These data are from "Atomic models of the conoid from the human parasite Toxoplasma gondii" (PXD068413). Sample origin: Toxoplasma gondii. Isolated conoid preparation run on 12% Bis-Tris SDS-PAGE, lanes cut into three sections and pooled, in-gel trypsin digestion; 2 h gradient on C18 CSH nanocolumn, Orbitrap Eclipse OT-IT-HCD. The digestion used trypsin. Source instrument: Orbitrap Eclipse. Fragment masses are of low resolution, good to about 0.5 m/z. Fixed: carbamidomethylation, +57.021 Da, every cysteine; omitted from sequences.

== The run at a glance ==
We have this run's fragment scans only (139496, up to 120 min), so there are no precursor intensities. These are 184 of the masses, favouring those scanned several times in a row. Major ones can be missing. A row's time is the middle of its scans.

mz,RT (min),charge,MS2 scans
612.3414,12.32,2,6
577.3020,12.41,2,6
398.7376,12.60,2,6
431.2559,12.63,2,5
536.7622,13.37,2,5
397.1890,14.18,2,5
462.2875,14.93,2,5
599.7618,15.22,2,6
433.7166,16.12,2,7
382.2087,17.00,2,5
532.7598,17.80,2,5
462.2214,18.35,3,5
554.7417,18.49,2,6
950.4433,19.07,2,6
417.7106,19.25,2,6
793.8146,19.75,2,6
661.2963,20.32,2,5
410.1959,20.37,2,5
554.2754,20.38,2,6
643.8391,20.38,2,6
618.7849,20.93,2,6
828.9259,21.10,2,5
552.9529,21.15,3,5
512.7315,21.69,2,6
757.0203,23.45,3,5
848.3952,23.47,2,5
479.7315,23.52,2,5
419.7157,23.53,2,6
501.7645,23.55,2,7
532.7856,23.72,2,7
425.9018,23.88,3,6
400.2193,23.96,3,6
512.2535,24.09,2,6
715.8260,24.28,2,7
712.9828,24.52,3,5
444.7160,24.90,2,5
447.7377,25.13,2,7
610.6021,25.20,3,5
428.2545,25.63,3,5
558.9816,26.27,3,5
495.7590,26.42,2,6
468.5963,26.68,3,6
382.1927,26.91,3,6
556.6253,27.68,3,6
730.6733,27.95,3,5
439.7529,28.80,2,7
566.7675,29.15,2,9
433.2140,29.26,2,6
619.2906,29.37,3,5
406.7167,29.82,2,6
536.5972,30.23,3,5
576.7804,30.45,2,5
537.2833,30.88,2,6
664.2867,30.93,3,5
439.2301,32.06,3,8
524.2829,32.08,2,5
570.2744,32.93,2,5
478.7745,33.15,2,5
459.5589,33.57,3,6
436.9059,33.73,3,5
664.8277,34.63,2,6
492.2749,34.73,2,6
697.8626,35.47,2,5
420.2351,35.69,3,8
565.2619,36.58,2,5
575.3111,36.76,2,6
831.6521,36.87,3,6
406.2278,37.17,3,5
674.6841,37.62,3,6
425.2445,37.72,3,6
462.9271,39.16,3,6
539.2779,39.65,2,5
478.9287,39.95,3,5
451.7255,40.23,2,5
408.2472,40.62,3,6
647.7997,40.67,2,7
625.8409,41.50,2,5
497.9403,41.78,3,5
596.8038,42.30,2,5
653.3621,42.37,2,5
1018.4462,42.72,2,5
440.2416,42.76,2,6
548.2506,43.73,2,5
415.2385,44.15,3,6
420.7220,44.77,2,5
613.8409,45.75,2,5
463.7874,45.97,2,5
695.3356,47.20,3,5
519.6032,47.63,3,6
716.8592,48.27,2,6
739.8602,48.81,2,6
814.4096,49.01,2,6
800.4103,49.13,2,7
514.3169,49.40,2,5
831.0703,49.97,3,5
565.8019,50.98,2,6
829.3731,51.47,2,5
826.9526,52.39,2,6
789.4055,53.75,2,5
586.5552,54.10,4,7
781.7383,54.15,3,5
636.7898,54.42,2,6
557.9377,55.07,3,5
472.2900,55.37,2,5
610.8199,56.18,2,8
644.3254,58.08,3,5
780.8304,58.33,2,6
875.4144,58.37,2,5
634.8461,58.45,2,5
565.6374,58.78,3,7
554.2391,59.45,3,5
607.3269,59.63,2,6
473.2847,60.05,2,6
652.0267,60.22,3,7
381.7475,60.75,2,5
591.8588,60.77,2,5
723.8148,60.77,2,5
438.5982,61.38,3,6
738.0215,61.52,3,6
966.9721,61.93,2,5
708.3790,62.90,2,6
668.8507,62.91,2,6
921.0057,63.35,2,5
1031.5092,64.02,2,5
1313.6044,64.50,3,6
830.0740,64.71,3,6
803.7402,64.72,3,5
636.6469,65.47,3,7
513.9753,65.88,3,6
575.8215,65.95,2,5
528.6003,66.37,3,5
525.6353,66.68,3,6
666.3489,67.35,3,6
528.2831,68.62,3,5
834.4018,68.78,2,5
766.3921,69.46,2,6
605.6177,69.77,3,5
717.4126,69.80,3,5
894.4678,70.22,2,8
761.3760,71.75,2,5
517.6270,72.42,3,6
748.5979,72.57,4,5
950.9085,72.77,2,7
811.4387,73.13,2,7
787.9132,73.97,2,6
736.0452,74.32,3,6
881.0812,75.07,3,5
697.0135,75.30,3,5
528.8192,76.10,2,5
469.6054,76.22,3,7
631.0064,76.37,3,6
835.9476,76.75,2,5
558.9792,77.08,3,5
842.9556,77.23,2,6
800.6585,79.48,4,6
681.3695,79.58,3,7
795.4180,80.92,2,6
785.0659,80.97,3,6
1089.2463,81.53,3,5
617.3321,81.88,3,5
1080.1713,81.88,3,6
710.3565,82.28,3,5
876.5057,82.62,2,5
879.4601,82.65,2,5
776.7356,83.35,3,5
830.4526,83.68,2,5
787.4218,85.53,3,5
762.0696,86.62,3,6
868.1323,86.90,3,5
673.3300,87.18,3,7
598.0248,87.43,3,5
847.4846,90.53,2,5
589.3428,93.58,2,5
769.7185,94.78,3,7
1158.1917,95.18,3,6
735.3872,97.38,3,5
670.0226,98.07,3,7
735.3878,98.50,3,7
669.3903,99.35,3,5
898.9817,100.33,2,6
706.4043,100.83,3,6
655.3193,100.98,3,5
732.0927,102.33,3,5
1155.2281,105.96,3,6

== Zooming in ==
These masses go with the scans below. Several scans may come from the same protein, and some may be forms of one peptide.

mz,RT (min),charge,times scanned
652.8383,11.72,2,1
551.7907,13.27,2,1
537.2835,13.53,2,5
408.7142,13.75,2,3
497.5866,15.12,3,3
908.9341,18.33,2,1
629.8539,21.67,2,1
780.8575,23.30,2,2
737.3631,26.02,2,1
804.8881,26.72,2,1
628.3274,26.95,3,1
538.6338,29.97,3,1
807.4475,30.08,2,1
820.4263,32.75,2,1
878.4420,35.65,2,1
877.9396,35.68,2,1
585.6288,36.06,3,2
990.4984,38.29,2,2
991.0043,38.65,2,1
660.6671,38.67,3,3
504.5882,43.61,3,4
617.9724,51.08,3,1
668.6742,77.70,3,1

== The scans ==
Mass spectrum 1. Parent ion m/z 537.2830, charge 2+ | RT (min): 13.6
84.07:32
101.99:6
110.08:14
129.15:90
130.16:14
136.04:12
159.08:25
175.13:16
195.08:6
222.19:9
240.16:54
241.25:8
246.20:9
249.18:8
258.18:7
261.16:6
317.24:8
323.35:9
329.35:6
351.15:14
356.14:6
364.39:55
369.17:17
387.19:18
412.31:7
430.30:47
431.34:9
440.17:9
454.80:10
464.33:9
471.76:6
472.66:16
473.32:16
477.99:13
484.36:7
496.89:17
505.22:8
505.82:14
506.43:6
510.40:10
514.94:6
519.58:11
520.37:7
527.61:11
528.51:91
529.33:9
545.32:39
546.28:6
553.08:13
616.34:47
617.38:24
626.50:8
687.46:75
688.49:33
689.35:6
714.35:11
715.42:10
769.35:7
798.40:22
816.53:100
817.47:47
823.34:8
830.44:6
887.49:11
Matched peaks:
175.13	y1
246.20	y2
317.24	y3
430.30	y4
545.32	y5
616.34	y6
687.46	y7
816.53	y8
258.18	b2
387.19	b3
412.31	y4-H2O
798.40	y8-H2O
240.16	b2-H2O
369.17	b3-H2O
440.17	b4-H2O
101.99	a1
528.51	parent-H2O++
431.34	y4 iso1
546.28	y5 iso1
617.38	y6 iso1
688.49	y7 iso1
817.47	y8 iso1
Top candidate: EKEAADLAAR, confident

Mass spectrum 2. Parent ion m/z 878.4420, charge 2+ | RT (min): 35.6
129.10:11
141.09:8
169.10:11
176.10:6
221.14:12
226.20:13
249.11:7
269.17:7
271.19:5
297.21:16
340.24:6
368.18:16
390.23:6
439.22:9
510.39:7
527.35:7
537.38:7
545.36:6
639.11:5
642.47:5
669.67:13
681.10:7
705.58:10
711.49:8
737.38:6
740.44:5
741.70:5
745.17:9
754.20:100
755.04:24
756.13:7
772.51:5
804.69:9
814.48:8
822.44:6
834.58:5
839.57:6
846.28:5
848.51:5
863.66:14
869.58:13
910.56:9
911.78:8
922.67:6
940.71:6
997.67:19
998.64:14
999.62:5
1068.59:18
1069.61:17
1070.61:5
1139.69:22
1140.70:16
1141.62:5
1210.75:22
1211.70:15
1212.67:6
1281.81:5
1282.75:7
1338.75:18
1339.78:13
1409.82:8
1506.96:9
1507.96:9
Matched peaks:
390.23	y3
537.38	y4
711.49	y6
839.57	y7
910.56	y8
997.67	y9
1068.59	y10
1139.69	y11
1210.75	y12
1281.81	y13
1338.75	y14
1409.82	y15
705.58	y15++
1506.96	y16
754.20	y16++
804.69	y17++
249.11	b2
545.36	b6
822.44	y7-NH3
745.17	y16-H2O++
527.35	b6-H2O
740.44	b9-H2O
221.14	a2
998.64	y9 iso1
1140.70	y11 iso1
1211.70	y12 iso1
1339.78	y14 iso1
1507.96	y16 iso1
Top candidate: FTPAGAAAASAQSSFKDK selected as M+1, confident

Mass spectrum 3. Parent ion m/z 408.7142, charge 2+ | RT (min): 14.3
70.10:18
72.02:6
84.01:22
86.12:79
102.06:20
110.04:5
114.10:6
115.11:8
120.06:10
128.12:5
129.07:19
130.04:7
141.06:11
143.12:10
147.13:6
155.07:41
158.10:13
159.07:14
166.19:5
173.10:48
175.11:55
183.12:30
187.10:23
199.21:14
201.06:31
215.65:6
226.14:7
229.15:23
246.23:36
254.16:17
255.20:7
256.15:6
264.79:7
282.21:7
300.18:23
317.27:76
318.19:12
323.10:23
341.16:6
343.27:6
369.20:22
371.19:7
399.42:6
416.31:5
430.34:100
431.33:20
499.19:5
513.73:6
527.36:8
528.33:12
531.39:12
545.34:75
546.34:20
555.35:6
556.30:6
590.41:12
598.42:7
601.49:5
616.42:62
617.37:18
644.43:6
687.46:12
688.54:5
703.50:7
Against scan 1, this peptide measures about 257.14 Da lighter. Shared peaks include scan 1's y1, y2, y3, y4, y5, y6 and y7.
Matched peaks:
175.11	y1
246.23	y2
317.27	y3
430.34	y4
215.65	y4++
545.34	y5
616.42	y6
687.46	y7
201.06	b2
158.10	y1-NH3
229.15	y2-NH3
300.18	y3-NH3
527.36	y5-H2O
528.33	y5-NH3
598.42	y6-H2O
183.12	b2-H2O
254.16	b3-H2O
369.20	b4-H2O
102.06	a1
173.10	a2
86.12	immonium L/I
431.33	y4 iso1
546.34	y5 iso1
617.37	y6 iso1
688.54	y7 iso1
Top candidate: EAADLAAR, confident

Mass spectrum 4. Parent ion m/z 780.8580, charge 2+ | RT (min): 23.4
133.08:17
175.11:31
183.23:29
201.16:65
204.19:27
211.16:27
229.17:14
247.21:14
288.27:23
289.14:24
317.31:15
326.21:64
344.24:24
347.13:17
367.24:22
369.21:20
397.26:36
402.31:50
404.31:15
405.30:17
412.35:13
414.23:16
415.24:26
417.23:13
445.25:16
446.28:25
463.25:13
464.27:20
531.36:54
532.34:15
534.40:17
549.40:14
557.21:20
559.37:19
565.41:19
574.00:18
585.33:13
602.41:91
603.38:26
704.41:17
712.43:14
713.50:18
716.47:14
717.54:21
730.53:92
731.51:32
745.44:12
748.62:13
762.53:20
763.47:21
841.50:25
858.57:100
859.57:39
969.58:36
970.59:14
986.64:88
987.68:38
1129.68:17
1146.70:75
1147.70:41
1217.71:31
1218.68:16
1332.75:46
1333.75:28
Matched peaks:
175.11	y1
288.27	y2
402.31	y3
531.36	y4
602.41	y5
730.53	y6
858.57	y7
986.64	y8
1146.70	y9
574.00	y9++
1217.71	y10
1332.75	y11
716.47	y12++
229.17	b2
344.24	b3
415.24	b4
585.33	y5-NH3
713.50	y6-NH3
841.50	y7-NH3
969.58	y8-NH3
211.16	b2-H2O
326.21	b3-H2O
397.26	b4-H2O
201.16	a2
532.34	y4 iso1
603.38	y5 iso1
731.51	y6 iso1
859.57	y7 iso1
970.59	y8-NH3 iso1
987.68	y8 iso1
1147.70	y9 iso1
1218.68	y10 iso1
1333.75	y11 iso1
Top candidate: EVDACQQQAENLR, confident

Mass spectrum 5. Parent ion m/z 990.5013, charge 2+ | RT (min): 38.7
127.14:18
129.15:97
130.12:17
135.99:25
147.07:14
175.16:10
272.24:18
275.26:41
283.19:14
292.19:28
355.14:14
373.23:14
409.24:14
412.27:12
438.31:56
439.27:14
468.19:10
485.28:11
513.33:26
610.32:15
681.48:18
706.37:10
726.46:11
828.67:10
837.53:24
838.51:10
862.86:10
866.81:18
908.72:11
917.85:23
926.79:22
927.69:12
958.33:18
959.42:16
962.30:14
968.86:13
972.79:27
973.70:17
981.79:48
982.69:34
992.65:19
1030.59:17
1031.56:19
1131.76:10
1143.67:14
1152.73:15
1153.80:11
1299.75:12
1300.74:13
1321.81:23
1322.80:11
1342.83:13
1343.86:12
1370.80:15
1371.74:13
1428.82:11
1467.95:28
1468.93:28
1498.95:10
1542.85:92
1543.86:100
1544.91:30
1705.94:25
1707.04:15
Matched peaks:
147.07	y1
275.26	y2
438.31	y3
828.67	y7
1143.67	y10
1467.95	y13
962.30	y17++
283.19	b3
412.27	b4
513.33	b5
837.53	b8
1152.73	b11
1542.85	b15
1705.94	b16
129.15	y1-H2O
127.14	a2
485.28	a5
1342.83	a13
610.32	y5 or b6
681.48	y6 or b7
1299.75	y11 or b12
1370.80	y12 or b13
981.79	parent-H2O++
439.27	y3 iso1
838.51	b8 iso1
1153.80	b11 iso1
1468.93	y13 iso1
1543.86	b15 iso1
1707.04	b16 iso1
Top candidate: GPQETPARPFAFAGDYKK, confident

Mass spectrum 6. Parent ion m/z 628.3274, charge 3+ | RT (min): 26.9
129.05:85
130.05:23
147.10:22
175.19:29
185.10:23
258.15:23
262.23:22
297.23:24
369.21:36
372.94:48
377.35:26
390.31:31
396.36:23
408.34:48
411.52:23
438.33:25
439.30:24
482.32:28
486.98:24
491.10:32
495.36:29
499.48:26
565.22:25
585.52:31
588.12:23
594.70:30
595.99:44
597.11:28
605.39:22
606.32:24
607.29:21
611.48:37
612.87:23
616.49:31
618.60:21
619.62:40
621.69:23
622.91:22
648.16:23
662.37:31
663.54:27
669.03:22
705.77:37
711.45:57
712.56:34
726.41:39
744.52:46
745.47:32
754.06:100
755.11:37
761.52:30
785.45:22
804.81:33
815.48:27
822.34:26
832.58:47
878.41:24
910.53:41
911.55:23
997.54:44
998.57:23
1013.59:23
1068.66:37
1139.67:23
Matched peaks:
147.10	y1
262.23	y2
390.31	y3
711.45	y6
910.53	y8
997.54	y9
499.48	y9++
1068.66	y10
1139.67	y11
705.77	y15++
754.06	y16++
804.81	y17++
878.41	y18++
377.35	b3
744.52	b8
372.94	b8++
815.48	b9
408.34	b9++
258.15	b2-H2O
712.56	y6 iso1
911.55	y8 iso1
998.57	y9 iso1
Top candidate: KFTPAGAAAASAQSSFKDK, confident

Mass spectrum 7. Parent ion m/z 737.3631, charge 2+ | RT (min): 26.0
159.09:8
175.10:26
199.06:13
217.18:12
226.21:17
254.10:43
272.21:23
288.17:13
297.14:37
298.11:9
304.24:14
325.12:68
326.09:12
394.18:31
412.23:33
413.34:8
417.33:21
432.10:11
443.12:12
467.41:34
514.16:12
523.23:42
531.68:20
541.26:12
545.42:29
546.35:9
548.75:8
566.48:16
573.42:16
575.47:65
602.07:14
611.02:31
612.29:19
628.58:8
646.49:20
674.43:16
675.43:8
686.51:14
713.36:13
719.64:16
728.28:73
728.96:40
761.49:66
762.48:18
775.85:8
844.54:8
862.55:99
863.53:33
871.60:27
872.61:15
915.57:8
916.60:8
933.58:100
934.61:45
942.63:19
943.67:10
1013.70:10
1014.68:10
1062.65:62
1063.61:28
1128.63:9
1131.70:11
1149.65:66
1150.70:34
Matched peaks:
175.10	y1
304.24	y2
417.33	y3
545.42	y4
674.43	y5
761.49	y6
862.55	y7
432.10	y7++
933.58	y8
467.41	y8++
1062.65	y9
1149.65	y10
575.47	y10++
611.02	y11++
646.49	y12++
254.10	b3
325.12	b4
412.23	b5
541.26	b6
612.29	b7
713.36	b8
844.54	y7-H2O
915.57	y8-H2O
916.60	y8-NH3
394.18	b5-H2O
523.23	b6-H2O
226.21	a3
728.28	parent-H2O++
413.34	b5 iso1
546.35	y4 iso1
675.43	y5 iso1
762.48	y6 iso1
863.53	y7 iso1
934.61	y8 iso1
1063.61	y9 iso1
1150.70	y10 iso1
Top candidate: (pyro)-QAAASEATSEKLER, confident

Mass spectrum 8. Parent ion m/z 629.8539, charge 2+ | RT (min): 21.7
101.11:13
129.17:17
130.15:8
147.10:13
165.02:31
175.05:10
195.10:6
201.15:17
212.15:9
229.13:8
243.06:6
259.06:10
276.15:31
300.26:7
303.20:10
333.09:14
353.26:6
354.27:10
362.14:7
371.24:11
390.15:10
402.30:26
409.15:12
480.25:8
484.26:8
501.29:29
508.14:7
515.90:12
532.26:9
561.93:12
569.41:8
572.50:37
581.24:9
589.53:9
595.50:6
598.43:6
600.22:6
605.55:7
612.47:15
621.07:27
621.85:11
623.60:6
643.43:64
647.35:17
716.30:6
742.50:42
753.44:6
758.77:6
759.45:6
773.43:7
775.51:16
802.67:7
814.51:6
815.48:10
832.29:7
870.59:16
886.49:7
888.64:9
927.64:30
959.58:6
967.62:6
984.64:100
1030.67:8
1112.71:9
Matched peaks:
147.10	y1
362.14	y3
532.26	y5
647.35	y6
775.51	y7
888.64	y8
959.58	y9
480.25	y9++
1030.67	y10
515.90	y10++
229.13	b2
300.26	b3
371.24	b4
484.26	b5
612.47	b6
984.64	b10
129.17	y1-H2O
870.59	y8-H2O
212.15	b2-NH3
353.26	b4-H2O
595.50	b6-NH3
967.62	b10-NH3
201.15	a2
1112.71	b11 or y11-NH3
621.07	parent-H2O++
Top candidate: EVAALKN(deam)GLSQK, probable or EVAALKNGLSQ(deam)K, unlikely
The fragments leave the site open.

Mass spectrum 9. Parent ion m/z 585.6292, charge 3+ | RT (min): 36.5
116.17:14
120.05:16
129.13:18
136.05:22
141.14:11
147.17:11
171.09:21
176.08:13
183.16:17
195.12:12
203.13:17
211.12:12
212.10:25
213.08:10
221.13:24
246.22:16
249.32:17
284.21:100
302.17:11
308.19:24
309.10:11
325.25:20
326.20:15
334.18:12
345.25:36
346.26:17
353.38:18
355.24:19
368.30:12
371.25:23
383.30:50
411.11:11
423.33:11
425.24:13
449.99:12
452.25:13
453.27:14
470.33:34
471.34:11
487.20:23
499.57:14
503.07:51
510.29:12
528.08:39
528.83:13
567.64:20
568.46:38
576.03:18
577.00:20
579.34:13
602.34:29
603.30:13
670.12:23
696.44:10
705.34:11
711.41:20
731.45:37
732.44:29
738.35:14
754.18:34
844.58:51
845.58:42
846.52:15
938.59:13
Relative to scan 6, this peptide measures about 128.09 Da lighter. The peaks in common include scan 6's y1, y6, y9++, y15++ and y16++.
Matched peaks:
147.17	y1
711.41	y6
499.57	y9++
670.12	y14++
705.34	y15++
754.18	y16++
503.07	y16+++
423.33	b10++
129.13	y1-H2O
221.13	a2
120.05	immonium F
Top candidate: FTPAGAAAASAQSSFKDK, probable

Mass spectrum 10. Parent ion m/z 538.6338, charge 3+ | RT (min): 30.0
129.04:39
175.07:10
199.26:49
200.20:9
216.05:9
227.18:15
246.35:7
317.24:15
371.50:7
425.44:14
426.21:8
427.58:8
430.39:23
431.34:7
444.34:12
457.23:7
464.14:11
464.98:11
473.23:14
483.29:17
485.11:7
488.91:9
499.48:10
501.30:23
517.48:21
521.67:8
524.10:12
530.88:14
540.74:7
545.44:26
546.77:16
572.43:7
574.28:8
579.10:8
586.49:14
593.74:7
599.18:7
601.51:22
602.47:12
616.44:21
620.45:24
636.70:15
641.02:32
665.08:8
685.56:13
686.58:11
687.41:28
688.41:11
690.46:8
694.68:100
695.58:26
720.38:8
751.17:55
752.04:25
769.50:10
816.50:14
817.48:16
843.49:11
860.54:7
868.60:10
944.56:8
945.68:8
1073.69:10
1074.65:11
Compared with scan 1, this peptide measures about 540.33 Da heavier. Recurring here: scan 1's y1, y2, y3, y4, y5, y6, y7 and y8.
Matched peaks:
175.07	y1
246.35	y2
317.24	y3
430.39	y4
545.44	y5
616.44	y6
687.41	y7
816.50	y8
944.56	y9
1073.69	y10
601.51	y11++
694.68	y13++
751.17	y14++
501.30	y14+++
227.18	b2
720.38	b14++
199.26	a2
431.34	y4 iso1
688.41	y7 iso1
Top candidate: LLGEKEKEAADLAAR, confident

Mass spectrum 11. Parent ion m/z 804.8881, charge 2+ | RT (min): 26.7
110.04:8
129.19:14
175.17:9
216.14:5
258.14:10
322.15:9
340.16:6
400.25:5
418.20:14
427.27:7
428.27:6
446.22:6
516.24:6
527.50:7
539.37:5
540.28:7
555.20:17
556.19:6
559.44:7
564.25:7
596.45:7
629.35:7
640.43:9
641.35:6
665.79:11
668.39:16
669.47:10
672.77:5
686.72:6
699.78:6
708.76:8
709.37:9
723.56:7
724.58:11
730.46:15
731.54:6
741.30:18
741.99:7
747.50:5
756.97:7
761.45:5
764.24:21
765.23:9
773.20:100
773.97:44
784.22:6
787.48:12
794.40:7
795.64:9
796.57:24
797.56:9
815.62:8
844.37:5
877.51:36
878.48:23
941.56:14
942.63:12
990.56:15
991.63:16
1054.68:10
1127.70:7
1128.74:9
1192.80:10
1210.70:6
Matched peaks:
175.17	y1
322.15	y2
794.40	y6
941.56	y7
1054.68	y8
596.45	y9++
216.14	b2
418.20	b4
555.20	b5
668.39	b6
815.62	b7
400.25	b4-H2O
787.48	a7
110.04	immonium H
556.19	b5 iso1
Top candidate: KSSDHIFTIEEM(ox)R, confident

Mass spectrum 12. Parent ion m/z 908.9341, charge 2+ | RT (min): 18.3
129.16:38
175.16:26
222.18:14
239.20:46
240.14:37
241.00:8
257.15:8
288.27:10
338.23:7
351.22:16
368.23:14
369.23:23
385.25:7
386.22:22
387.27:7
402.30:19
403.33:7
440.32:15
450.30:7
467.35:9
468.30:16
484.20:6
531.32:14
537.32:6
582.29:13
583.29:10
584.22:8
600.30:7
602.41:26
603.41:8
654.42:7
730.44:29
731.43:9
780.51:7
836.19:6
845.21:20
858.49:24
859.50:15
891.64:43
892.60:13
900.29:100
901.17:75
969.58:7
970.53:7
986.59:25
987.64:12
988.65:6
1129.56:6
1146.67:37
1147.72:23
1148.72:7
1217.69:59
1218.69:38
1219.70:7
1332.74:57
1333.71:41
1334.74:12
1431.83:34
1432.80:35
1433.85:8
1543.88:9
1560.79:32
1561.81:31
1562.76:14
Compared with scan 4, the neutral mass is about 256.15 Da heavier. The peaks in common include that scan's y4, y5, y6, y7, y8, y9, y10 and y11. Moved by the same mass: scan 4's b3 to 600.30 (b5 here).
Matched peaks:
175.16	y1
288.27	y2
402.30	y3
531.32	y4
602.41	y5
730.44	y6
858.49	y7
986.59	y8
1146.67	y9
1217.69	y10
1332.74	y11
1431.83	y12
1560.79	y13
845.21	y14++
257.15	b2
386.22	b3
600.30	b5
385.25	y3-NH3
969.58	y8-NH3
1129.56	y9-NH3
836.19	y14-H2O++
239.20	b2-H2O
368.23	b3-H2O
369.23	b3-NH3
467.35	b4-H2O
468.30	b4-NH3
582.29	b5-H2O
654.42	b6-NH3
900.29	parent-H2O++
387.27	b3 iso1
403.33	y3 iso1
603.41	y5 iso1
731.43	y6 iso1
859.50	y7 iso1
987.64	y8 iso1
1147.72	y9 iso1
1218.69	y10 iso1
1333.71	y11 iso1
1432.80	y12 iso1
1561.81	y13 iso1
Top candidate: QKEVDACQQQAENLR, confident

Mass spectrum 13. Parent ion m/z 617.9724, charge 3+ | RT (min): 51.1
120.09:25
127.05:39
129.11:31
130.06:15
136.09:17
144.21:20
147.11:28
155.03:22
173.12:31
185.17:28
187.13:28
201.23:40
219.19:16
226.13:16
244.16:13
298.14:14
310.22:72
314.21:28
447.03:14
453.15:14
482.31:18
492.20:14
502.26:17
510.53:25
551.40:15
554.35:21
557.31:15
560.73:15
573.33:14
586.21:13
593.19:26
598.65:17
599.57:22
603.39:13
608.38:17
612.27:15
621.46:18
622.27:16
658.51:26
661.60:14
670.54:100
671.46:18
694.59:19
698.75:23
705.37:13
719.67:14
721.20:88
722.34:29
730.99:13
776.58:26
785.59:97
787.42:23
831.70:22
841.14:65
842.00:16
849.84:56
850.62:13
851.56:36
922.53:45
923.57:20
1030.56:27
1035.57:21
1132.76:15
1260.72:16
Relative to scan 5, the neutral mass is about 128.09 Da lighter. The peaks in common include scan 5's y1. Moved by the same mass: that scan's b3 to 155.03 (b2 here), y3 to 310.22 (y2 here).
Matched peaks:
147.11	y1
310.22	y2
482.31	y4
586.21	y10++
670.54	y12++
721.20	y13++
785.59	y14++
849.84	y15++
155.03	b2
129.11	y1-H2O
705.37	b14-H2O++
127.05	a2
593.19	b6-NH3 or y16-H2O+++
612.27	parent-H2O+++
120.09	immonium F
136.09	immonium Y
Top candidate: GPQETPARPFAFAGDYK, probable

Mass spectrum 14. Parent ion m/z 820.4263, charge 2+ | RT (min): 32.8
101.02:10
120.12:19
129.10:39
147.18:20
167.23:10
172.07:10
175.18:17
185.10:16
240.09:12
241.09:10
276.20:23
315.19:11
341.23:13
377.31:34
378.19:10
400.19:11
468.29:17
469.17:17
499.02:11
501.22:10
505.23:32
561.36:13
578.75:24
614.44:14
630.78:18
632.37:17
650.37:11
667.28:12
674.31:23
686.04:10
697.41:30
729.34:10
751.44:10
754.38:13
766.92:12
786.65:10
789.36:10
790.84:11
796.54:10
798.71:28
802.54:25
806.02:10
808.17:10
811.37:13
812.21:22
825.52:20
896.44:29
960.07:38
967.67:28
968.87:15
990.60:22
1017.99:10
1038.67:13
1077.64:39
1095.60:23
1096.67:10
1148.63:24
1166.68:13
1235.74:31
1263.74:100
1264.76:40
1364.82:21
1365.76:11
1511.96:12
Compared with scan 6, this peptide measures about 243.12 Da lighter. Recurring here: scan 6's b3 and y1. Moved by the same mass: that scan's y6 to 468.29 (y4 here), y8 to 667.28 (y6 here), y9 to 754.38 (y7 here), y10 to 825.52 (y8 here), y11 to 896.44 (y9 here).
Matched peaks:
147.18	y1
468.29	y4
667.28	y6
754.38	y7
825.52	y8
896.44	y9
967.67	y10
1038.67	y11
1095.60	y12
1166.68	y13
1263.74	y14
632.37	y14++
1364.82	y15
1511.96	y16
276.20	b2
377.31	b3
129.10	y1-H2O
650.37	y6-NH3
1077.64	y12-H2O
1148.63	y13-H2O
811.37	parent-H2O++
120.12	immonium F
378.19	b3 iso1
968.87	y10 iso1
1096.67	y12 iso1
1264.76	y14 iso1
1365.76	y15 iso1
Top candidate: KFTPAGAAAASAQSSFK, confident

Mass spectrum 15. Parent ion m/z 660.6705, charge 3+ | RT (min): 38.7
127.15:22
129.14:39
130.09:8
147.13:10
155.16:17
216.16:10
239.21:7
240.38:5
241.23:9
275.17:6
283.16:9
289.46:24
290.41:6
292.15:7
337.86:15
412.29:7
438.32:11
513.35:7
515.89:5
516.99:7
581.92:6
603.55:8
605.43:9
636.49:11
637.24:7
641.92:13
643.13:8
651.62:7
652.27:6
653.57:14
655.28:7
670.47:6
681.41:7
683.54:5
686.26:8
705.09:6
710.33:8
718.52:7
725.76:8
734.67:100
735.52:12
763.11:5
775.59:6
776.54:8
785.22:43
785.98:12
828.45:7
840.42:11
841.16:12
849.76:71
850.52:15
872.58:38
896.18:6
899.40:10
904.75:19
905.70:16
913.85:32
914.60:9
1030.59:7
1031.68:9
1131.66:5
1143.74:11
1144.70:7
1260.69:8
The same neutral mass as scan 5, at another charge and at about the same time. The peaks in common include that scan's b3, b4, b5, y1, y2, y3, y7 and y10.
Matched peaks:
147.13	y1
275.17	y2
438.32	y3
828.45	y7
899.40	y8
1143.74	y10
734.67	y13++
785.22	y14++
849.76	y15++
913.85	y16++
155.16	b2
283.16	b3
412.29	b4
513.35	b5
129.14	y1-H2O
127.15	a2
1144.70	y10 iso1
Top candidate: GPQETPARPFAFAGDYKK, confident

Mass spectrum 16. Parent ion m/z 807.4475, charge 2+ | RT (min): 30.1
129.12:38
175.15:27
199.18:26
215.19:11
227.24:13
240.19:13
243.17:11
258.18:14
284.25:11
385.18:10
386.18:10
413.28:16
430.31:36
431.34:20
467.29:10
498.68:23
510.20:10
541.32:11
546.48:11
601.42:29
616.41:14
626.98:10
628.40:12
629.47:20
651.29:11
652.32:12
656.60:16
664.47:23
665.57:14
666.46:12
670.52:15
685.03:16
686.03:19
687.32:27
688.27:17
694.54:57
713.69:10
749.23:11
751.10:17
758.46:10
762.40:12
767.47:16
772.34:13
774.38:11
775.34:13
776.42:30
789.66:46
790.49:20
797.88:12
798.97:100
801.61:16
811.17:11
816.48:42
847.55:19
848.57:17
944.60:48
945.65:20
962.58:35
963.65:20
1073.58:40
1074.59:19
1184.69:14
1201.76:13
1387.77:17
The same neutral mass as scan 10, at another charge and at about the same time. Recurring here: that scan's y6, y7, y8, y9, y10, y11++, y13++ and y14++.
Matched peaks:
175.15	y1
430.31	y4
616.41	y6
687.32	y7
816.48	y8
944.60	y9
1073.58	y10
1201.76	y11
601.42	y11++
1387.77	y13
694.54	y13++
751.10	y14++
227.24	b2
284.25	b3
413.28	b4
541.32	b5
670.52	b6
1184.69	b11
685.03	b13++
652.32	b6-H2O
199.18	a2
385.18	a4
945.65	y9 iso1
1074.59	y10 iso1
Top candidate: LLGEKEKEAADLAAR, confident

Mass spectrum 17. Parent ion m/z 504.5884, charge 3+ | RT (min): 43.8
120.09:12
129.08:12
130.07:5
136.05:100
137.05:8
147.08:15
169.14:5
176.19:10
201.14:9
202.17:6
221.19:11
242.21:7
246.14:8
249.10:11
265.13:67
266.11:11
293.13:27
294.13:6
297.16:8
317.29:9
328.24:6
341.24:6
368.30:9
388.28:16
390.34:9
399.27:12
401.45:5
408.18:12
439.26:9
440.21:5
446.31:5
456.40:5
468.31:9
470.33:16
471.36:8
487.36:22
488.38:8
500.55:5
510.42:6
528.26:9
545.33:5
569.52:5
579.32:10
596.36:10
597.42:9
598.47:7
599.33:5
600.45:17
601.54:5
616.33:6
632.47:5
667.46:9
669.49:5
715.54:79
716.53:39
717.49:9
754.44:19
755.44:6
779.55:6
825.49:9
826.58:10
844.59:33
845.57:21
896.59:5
Compared with scan 14, this peptide measures about 128.09 Da lighter. The peaks in common include scan 14's y1, y4, y6, y7, y8, y9 and y14++. Moved by the same mass: that scan's b3 to 249.10 (b2 here).
Matched peaks:
147.08	y1
468.31	y4
596.36	y5
667.46	y6
754.44	y7
825.49	y8
896.59	y9
632.47	y14++
249.10	b2
545.33	b6
616.33	b7
129.08	y1-H2O
579.32	y5-NH3
328.24	b3-H2O
399.27	b4-H2O
456.40	b5-H2O
221.19	a2
446.31	a5
120.09	immonium F
755.44	y7 iso1
Top candidate: FTPAGAAAASAQSSFK, confident

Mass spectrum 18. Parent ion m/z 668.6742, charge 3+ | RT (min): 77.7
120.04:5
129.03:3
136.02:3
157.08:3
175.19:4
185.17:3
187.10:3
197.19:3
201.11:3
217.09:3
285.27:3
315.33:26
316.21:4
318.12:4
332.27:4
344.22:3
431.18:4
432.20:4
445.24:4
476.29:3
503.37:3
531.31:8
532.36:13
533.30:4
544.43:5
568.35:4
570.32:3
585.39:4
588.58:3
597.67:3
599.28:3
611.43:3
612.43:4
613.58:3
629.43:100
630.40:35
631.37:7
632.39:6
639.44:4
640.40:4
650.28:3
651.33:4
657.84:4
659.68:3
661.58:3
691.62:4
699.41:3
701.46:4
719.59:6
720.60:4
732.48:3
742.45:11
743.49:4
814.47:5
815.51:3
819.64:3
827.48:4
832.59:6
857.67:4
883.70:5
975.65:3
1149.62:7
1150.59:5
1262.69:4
Matched peaks:
175.19	y1
445.24	y4
532.36	y5
629.43	y6
315.33	y6++
742.45	y7
157.08	b2
285.27	b3
531.31	b5
832.59	b8
1149.62	b11
1262.69	b12
611.43	y6-H2O
612.43	y6-NH3
701.46	b7-H2O
814.47	b8-H2O
503.37	a5
533.30	y5 iso1
630.40	y6 iso1
743.49	y7 iso1
1150.59	b11 iso1
Top candidate: GVQM(ox)VTSLSDDLLPSVNGR, confident

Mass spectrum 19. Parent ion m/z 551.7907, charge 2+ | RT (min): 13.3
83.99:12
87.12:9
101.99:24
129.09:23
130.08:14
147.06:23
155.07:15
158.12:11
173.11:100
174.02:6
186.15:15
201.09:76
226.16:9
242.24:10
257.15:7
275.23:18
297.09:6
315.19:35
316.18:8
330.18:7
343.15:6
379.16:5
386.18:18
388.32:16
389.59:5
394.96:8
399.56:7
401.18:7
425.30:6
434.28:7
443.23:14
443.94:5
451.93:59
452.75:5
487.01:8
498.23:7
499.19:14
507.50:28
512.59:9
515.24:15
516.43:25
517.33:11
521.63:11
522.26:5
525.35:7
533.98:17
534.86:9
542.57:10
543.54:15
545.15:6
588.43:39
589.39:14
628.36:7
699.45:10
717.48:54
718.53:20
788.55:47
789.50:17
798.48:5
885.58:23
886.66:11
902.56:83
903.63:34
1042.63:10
Matched peaks:
147.06	y1
275.23	y2
388.32	y3
517.33	y4
588.43	y5
717.48	y6
788.55	y7
394.96	y7++
902.56	y8
451.93	y8++
516.43	y9++
201.09	b2
315.19	b3
386.18	b4
515.24	b5
129.09	y1-H2O
257.15	y2-H2O
699.45	y6-H2O
297.09	b3-H2O
498.23	b5-NH3
173.11	a2
589.39	y5 iso1
718.53	y6 iso1
789.50	y7 iso1
903.63	y8 iso1
Top candidate: AENAEAELKK, confident

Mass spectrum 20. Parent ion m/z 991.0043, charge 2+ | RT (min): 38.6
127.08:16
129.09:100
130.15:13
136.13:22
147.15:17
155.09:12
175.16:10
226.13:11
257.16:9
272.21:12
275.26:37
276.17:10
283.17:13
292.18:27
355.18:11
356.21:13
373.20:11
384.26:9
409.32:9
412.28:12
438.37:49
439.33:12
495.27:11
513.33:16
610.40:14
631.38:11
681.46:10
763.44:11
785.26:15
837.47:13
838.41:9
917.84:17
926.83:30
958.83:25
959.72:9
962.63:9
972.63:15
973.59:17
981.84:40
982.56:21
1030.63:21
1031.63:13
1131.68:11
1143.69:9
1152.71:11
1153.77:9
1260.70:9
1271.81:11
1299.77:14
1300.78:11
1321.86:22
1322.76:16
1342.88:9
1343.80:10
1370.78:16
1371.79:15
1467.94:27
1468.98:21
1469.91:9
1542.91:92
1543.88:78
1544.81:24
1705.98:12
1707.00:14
Matched peaks:
147.15	y1
275.26	y2
438.37	y3
1143.69	y10
1467.94	y13
785.26	y14++
155.09	b2
283.17	b3
412.28	b4
513.33	b5
837.47	b8
1152.71	b11
1542.91	b15
1705.98	b16
129.09	y1-H2O
495.27	b5-H2O
127.08	a2
384.26	a4
610.40	b6 or y5
681.46	y6 or b7
1299.77	y11 or b12
1370.78	y12 or b13
981.84	parent-H2O++
136.13	immonium Y
439.33	y3 iso1
1153.77	b11 iso1
1468.98	y13 iso1
1543.88	b15 iso1
1707.00	b16 iso1
Top candidate: GPQETPARPFAFAGDYKK selected as M+1, confident

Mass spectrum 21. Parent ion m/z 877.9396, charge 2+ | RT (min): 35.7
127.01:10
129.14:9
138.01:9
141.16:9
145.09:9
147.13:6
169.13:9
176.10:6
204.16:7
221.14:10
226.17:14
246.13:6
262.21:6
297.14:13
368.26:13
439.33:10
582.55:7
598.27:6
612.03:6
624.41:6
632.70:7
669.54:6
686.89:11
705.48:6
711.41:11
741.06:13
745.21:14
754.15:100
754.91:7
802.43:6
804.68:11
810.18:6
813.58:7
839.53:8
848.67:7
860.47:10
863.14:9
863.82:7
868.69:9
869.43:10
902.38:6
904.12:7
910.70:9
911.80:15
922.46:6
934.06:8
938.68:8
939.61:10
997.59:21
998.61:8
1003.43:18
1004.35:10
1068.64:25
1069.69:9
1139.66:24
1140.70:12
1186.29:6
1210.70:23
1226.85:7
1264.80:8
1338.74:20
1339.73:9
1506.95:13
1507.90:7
Same neutral mass as scan 9, at another charge. The peaks in common include that scan's y1, y6, y15++ and y16++.
Matched peaks:
147.13	y1
262.21	y2
624.41	y5
711.41	y6
839.53	y7
910.70	y8
997.59	y9
1068.64	y10
1139.66	y11
1210.70	y12
1338.74	y14
705.48	y15++
1506.95	y16
754.15	y16++
804.68	y17++
129.14	y1-H2O
598.27	b7-H2O
669.54	b8-H2O
221.14	a2
998.61	y9 iso1
1069.69	y10 iso1
1140.70	y11 iso1
1339.73	y14 iso1
1507.90	y16 iso1
Top candidate: FTPAGAAAASAQSSFKDK, confident

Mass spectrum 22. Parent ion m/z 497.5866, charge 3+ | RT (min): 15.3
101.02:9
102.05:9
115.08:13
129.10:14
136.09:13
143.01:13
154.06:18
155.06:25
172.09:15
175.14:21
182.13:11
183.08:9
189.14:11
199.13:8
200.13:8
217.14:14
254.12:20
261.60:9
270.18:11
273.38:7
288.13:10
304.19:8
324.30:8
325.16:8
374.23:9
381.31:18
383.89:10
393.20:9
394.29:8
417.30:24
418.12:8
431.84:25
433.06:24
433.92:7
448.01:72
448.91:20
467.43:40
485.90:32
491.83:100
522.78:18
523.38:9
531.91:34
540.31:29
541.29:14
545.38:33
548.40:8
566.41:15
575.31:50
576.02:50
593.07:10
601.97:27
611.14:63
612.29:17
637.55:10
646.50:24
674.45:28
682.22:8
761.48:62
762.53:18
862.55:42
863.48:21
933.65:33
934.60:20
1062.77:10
Compared with scan 7, this peptide measures about 17.03 Da heavier. The peaks in common include scan 7's y6, y7, y7++, y8, y8++, y10++, y11++ and y12++.
Matched peaks:
175.14	y1
304.19	y2
417.30	y3
545.38	y4
273.38	y4++
674.45	y5
761.48	y6
381.31	y6++
862.55	y7
431.84	y7++
933.65	y8
467.43	y8++
531.91	y9++
575.31	y10++
611.14	y11++
646.50	y12++
682.22	y13++
200.13	b2
601.97	y11-H2O++
637.55	y12-H2O++
182.13	b2-H2O
324.30	b4-H2O
325.16	b4-NH3
540.31	b6-H2O
491.83	parent-H2O+++
418.12	y3 iso1
762.53	y6 iso1
863.48	y7 iso1
934.60	y8 iso1
Top candidate: QAAASEATSEKLER, confident

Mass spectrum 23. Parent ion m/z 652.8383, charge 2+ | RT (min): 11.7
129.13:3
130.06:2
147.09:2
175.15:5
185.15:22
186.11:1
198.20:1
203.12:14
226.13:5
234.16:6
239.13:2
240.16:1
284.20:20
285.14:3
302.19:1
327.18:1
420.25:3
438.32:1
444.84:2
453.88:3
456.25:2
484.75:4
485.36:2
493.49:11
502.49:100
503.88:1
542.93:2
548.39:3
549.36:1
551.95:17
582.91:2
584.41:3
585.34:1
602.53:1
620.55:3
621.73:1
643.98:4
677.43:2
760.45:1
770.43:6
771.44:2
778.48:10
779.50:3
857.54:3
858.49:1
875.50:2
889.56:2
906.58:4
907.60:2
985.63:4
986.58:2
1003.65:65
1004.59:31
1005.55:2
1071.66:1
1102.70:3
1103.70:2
Matched peaks:
234.16	y2
420.25	y4
548.39	y5
677.43	y6
778.48	y7
906.58	y8
453.88	y8++
1003.65	y9
502.49	y9++
1102.70	y10
551.95	y10++
203.12	b2
129.13	y1-H2O
444.84	y8-H2O++
985.63	y9-H2O
493.49	y9-H2O++
185.15	b2-H2O
284.20	b3-H2O
175.15	a2
857.54	a8
643.98	parent-H2O++
549.36	y5 iso1
779.50	y7 iso1
907.60	y8 iso1
1004.59	y9 iso1
1103.70	y10 iso1
Top candidate: TTVPQTEKGESK, confident

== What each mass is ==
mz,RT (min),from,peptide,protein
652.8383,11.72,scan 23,TTVPQTEKGESK,Transmembrane protein (A0A7J6JXK4)
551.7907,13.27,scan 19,AENAEAELKK,Transmembrane protein (A0A7J6JXK4)
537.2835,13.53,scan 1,EKEAADLAAR,Transmembrane protein (A0A7J6JXK4)
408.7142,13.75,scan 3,EAADLAAR,Transmembrane protein (A0A7J6JXK4)
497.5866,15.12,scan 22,QAAASEATSEKLER,Transmembrane protein (A0A7J6JXK4)
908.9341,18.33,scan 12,QKEVDACQQQAENLR,Transmembrane protein (A0A7J6JXK4)
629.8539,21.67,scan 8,EVAALKN(deam)GLSQK (site uncertain),Transmembrane protein (A0A7J6JXK4)
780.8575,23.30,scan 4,EVDACQQQAENLR,Transmembrane protein (A0A7J6JXK4)
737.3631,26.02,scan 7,(pyro)-QAAASEATSEKLER,Transmembrane protein (A0A7J6JXK4)
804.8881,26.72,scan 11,KSSDHIFTIEEM(ox)R,Transmembrane protein (A0A7J6JXK4)
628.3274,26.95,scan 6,KFTPAGAAAASAQSSFKDK,Transmembrane protein (A0A7J6JXK4)
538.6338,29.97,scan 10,LLGEKEKEAADLAAR,Transmembrane protein (A0A7J6JXK4)
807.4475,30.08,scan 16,LLGEKEKEAADLAAR,Transmembrane protein (A0A7J6JXK4)
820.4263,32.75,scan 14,KFTPAGAAAASAQSSFK,Transmembrane protein (A0A7J6JXK4)
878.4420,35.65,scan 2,FTPAGAAAASAQSSFKDK selected as M+1,Transmembrane protein (A0A7J6JXK4)
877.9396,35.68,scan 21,FTPAGAAAASAQSSFKDK,Transmembrane protein (A0A7J6JXK4)
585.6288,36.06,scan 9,FTPAGAAAASAQSSFKDK,Transmembrane protein (A0A7J6JXK4)
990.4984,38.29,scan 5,GPQETPARPFAFAGDYKK,Transmembrane protein (A0A7J6JXK4)
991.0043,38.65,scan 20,GPQETPARPFAFAGDYKK selected as M+1,Transmembrane protein (A0A7J6JXK4)
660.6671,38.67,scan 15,GPQETPARPFAFAGDYKK,Transmembrane protein (A0A7J6JXK4)
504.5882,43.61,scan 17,FTPAGAAAASAQSSFK,Transmembrane protein (A0A7J6JXK4)
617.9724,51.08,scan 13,GPQETPARPFAFAGDYK,Transmembrane protein (A0A7J6JXK4)
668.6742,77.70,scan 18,GVQM(ox)VTSLSDDLLPSVNGR,Transmembrane protein (A0A7J6JXK4)

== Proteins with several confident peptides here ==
- Scans 1, 2, 3, 4, 5, 6, 7, 8, 9, 10, 11, 12, 13, 14, 15, 16, 17, 18, 19, 20, 21, 22 and 23: 17 peptides of Transmembrane protein (TGRH88_052210, A0A7J6JXK4). These scans cover residues 74-85, 97-106, 126-140, 164-189, 199-213, 233-245, 326-344, 415-433 and 435-452 of its 455 residues.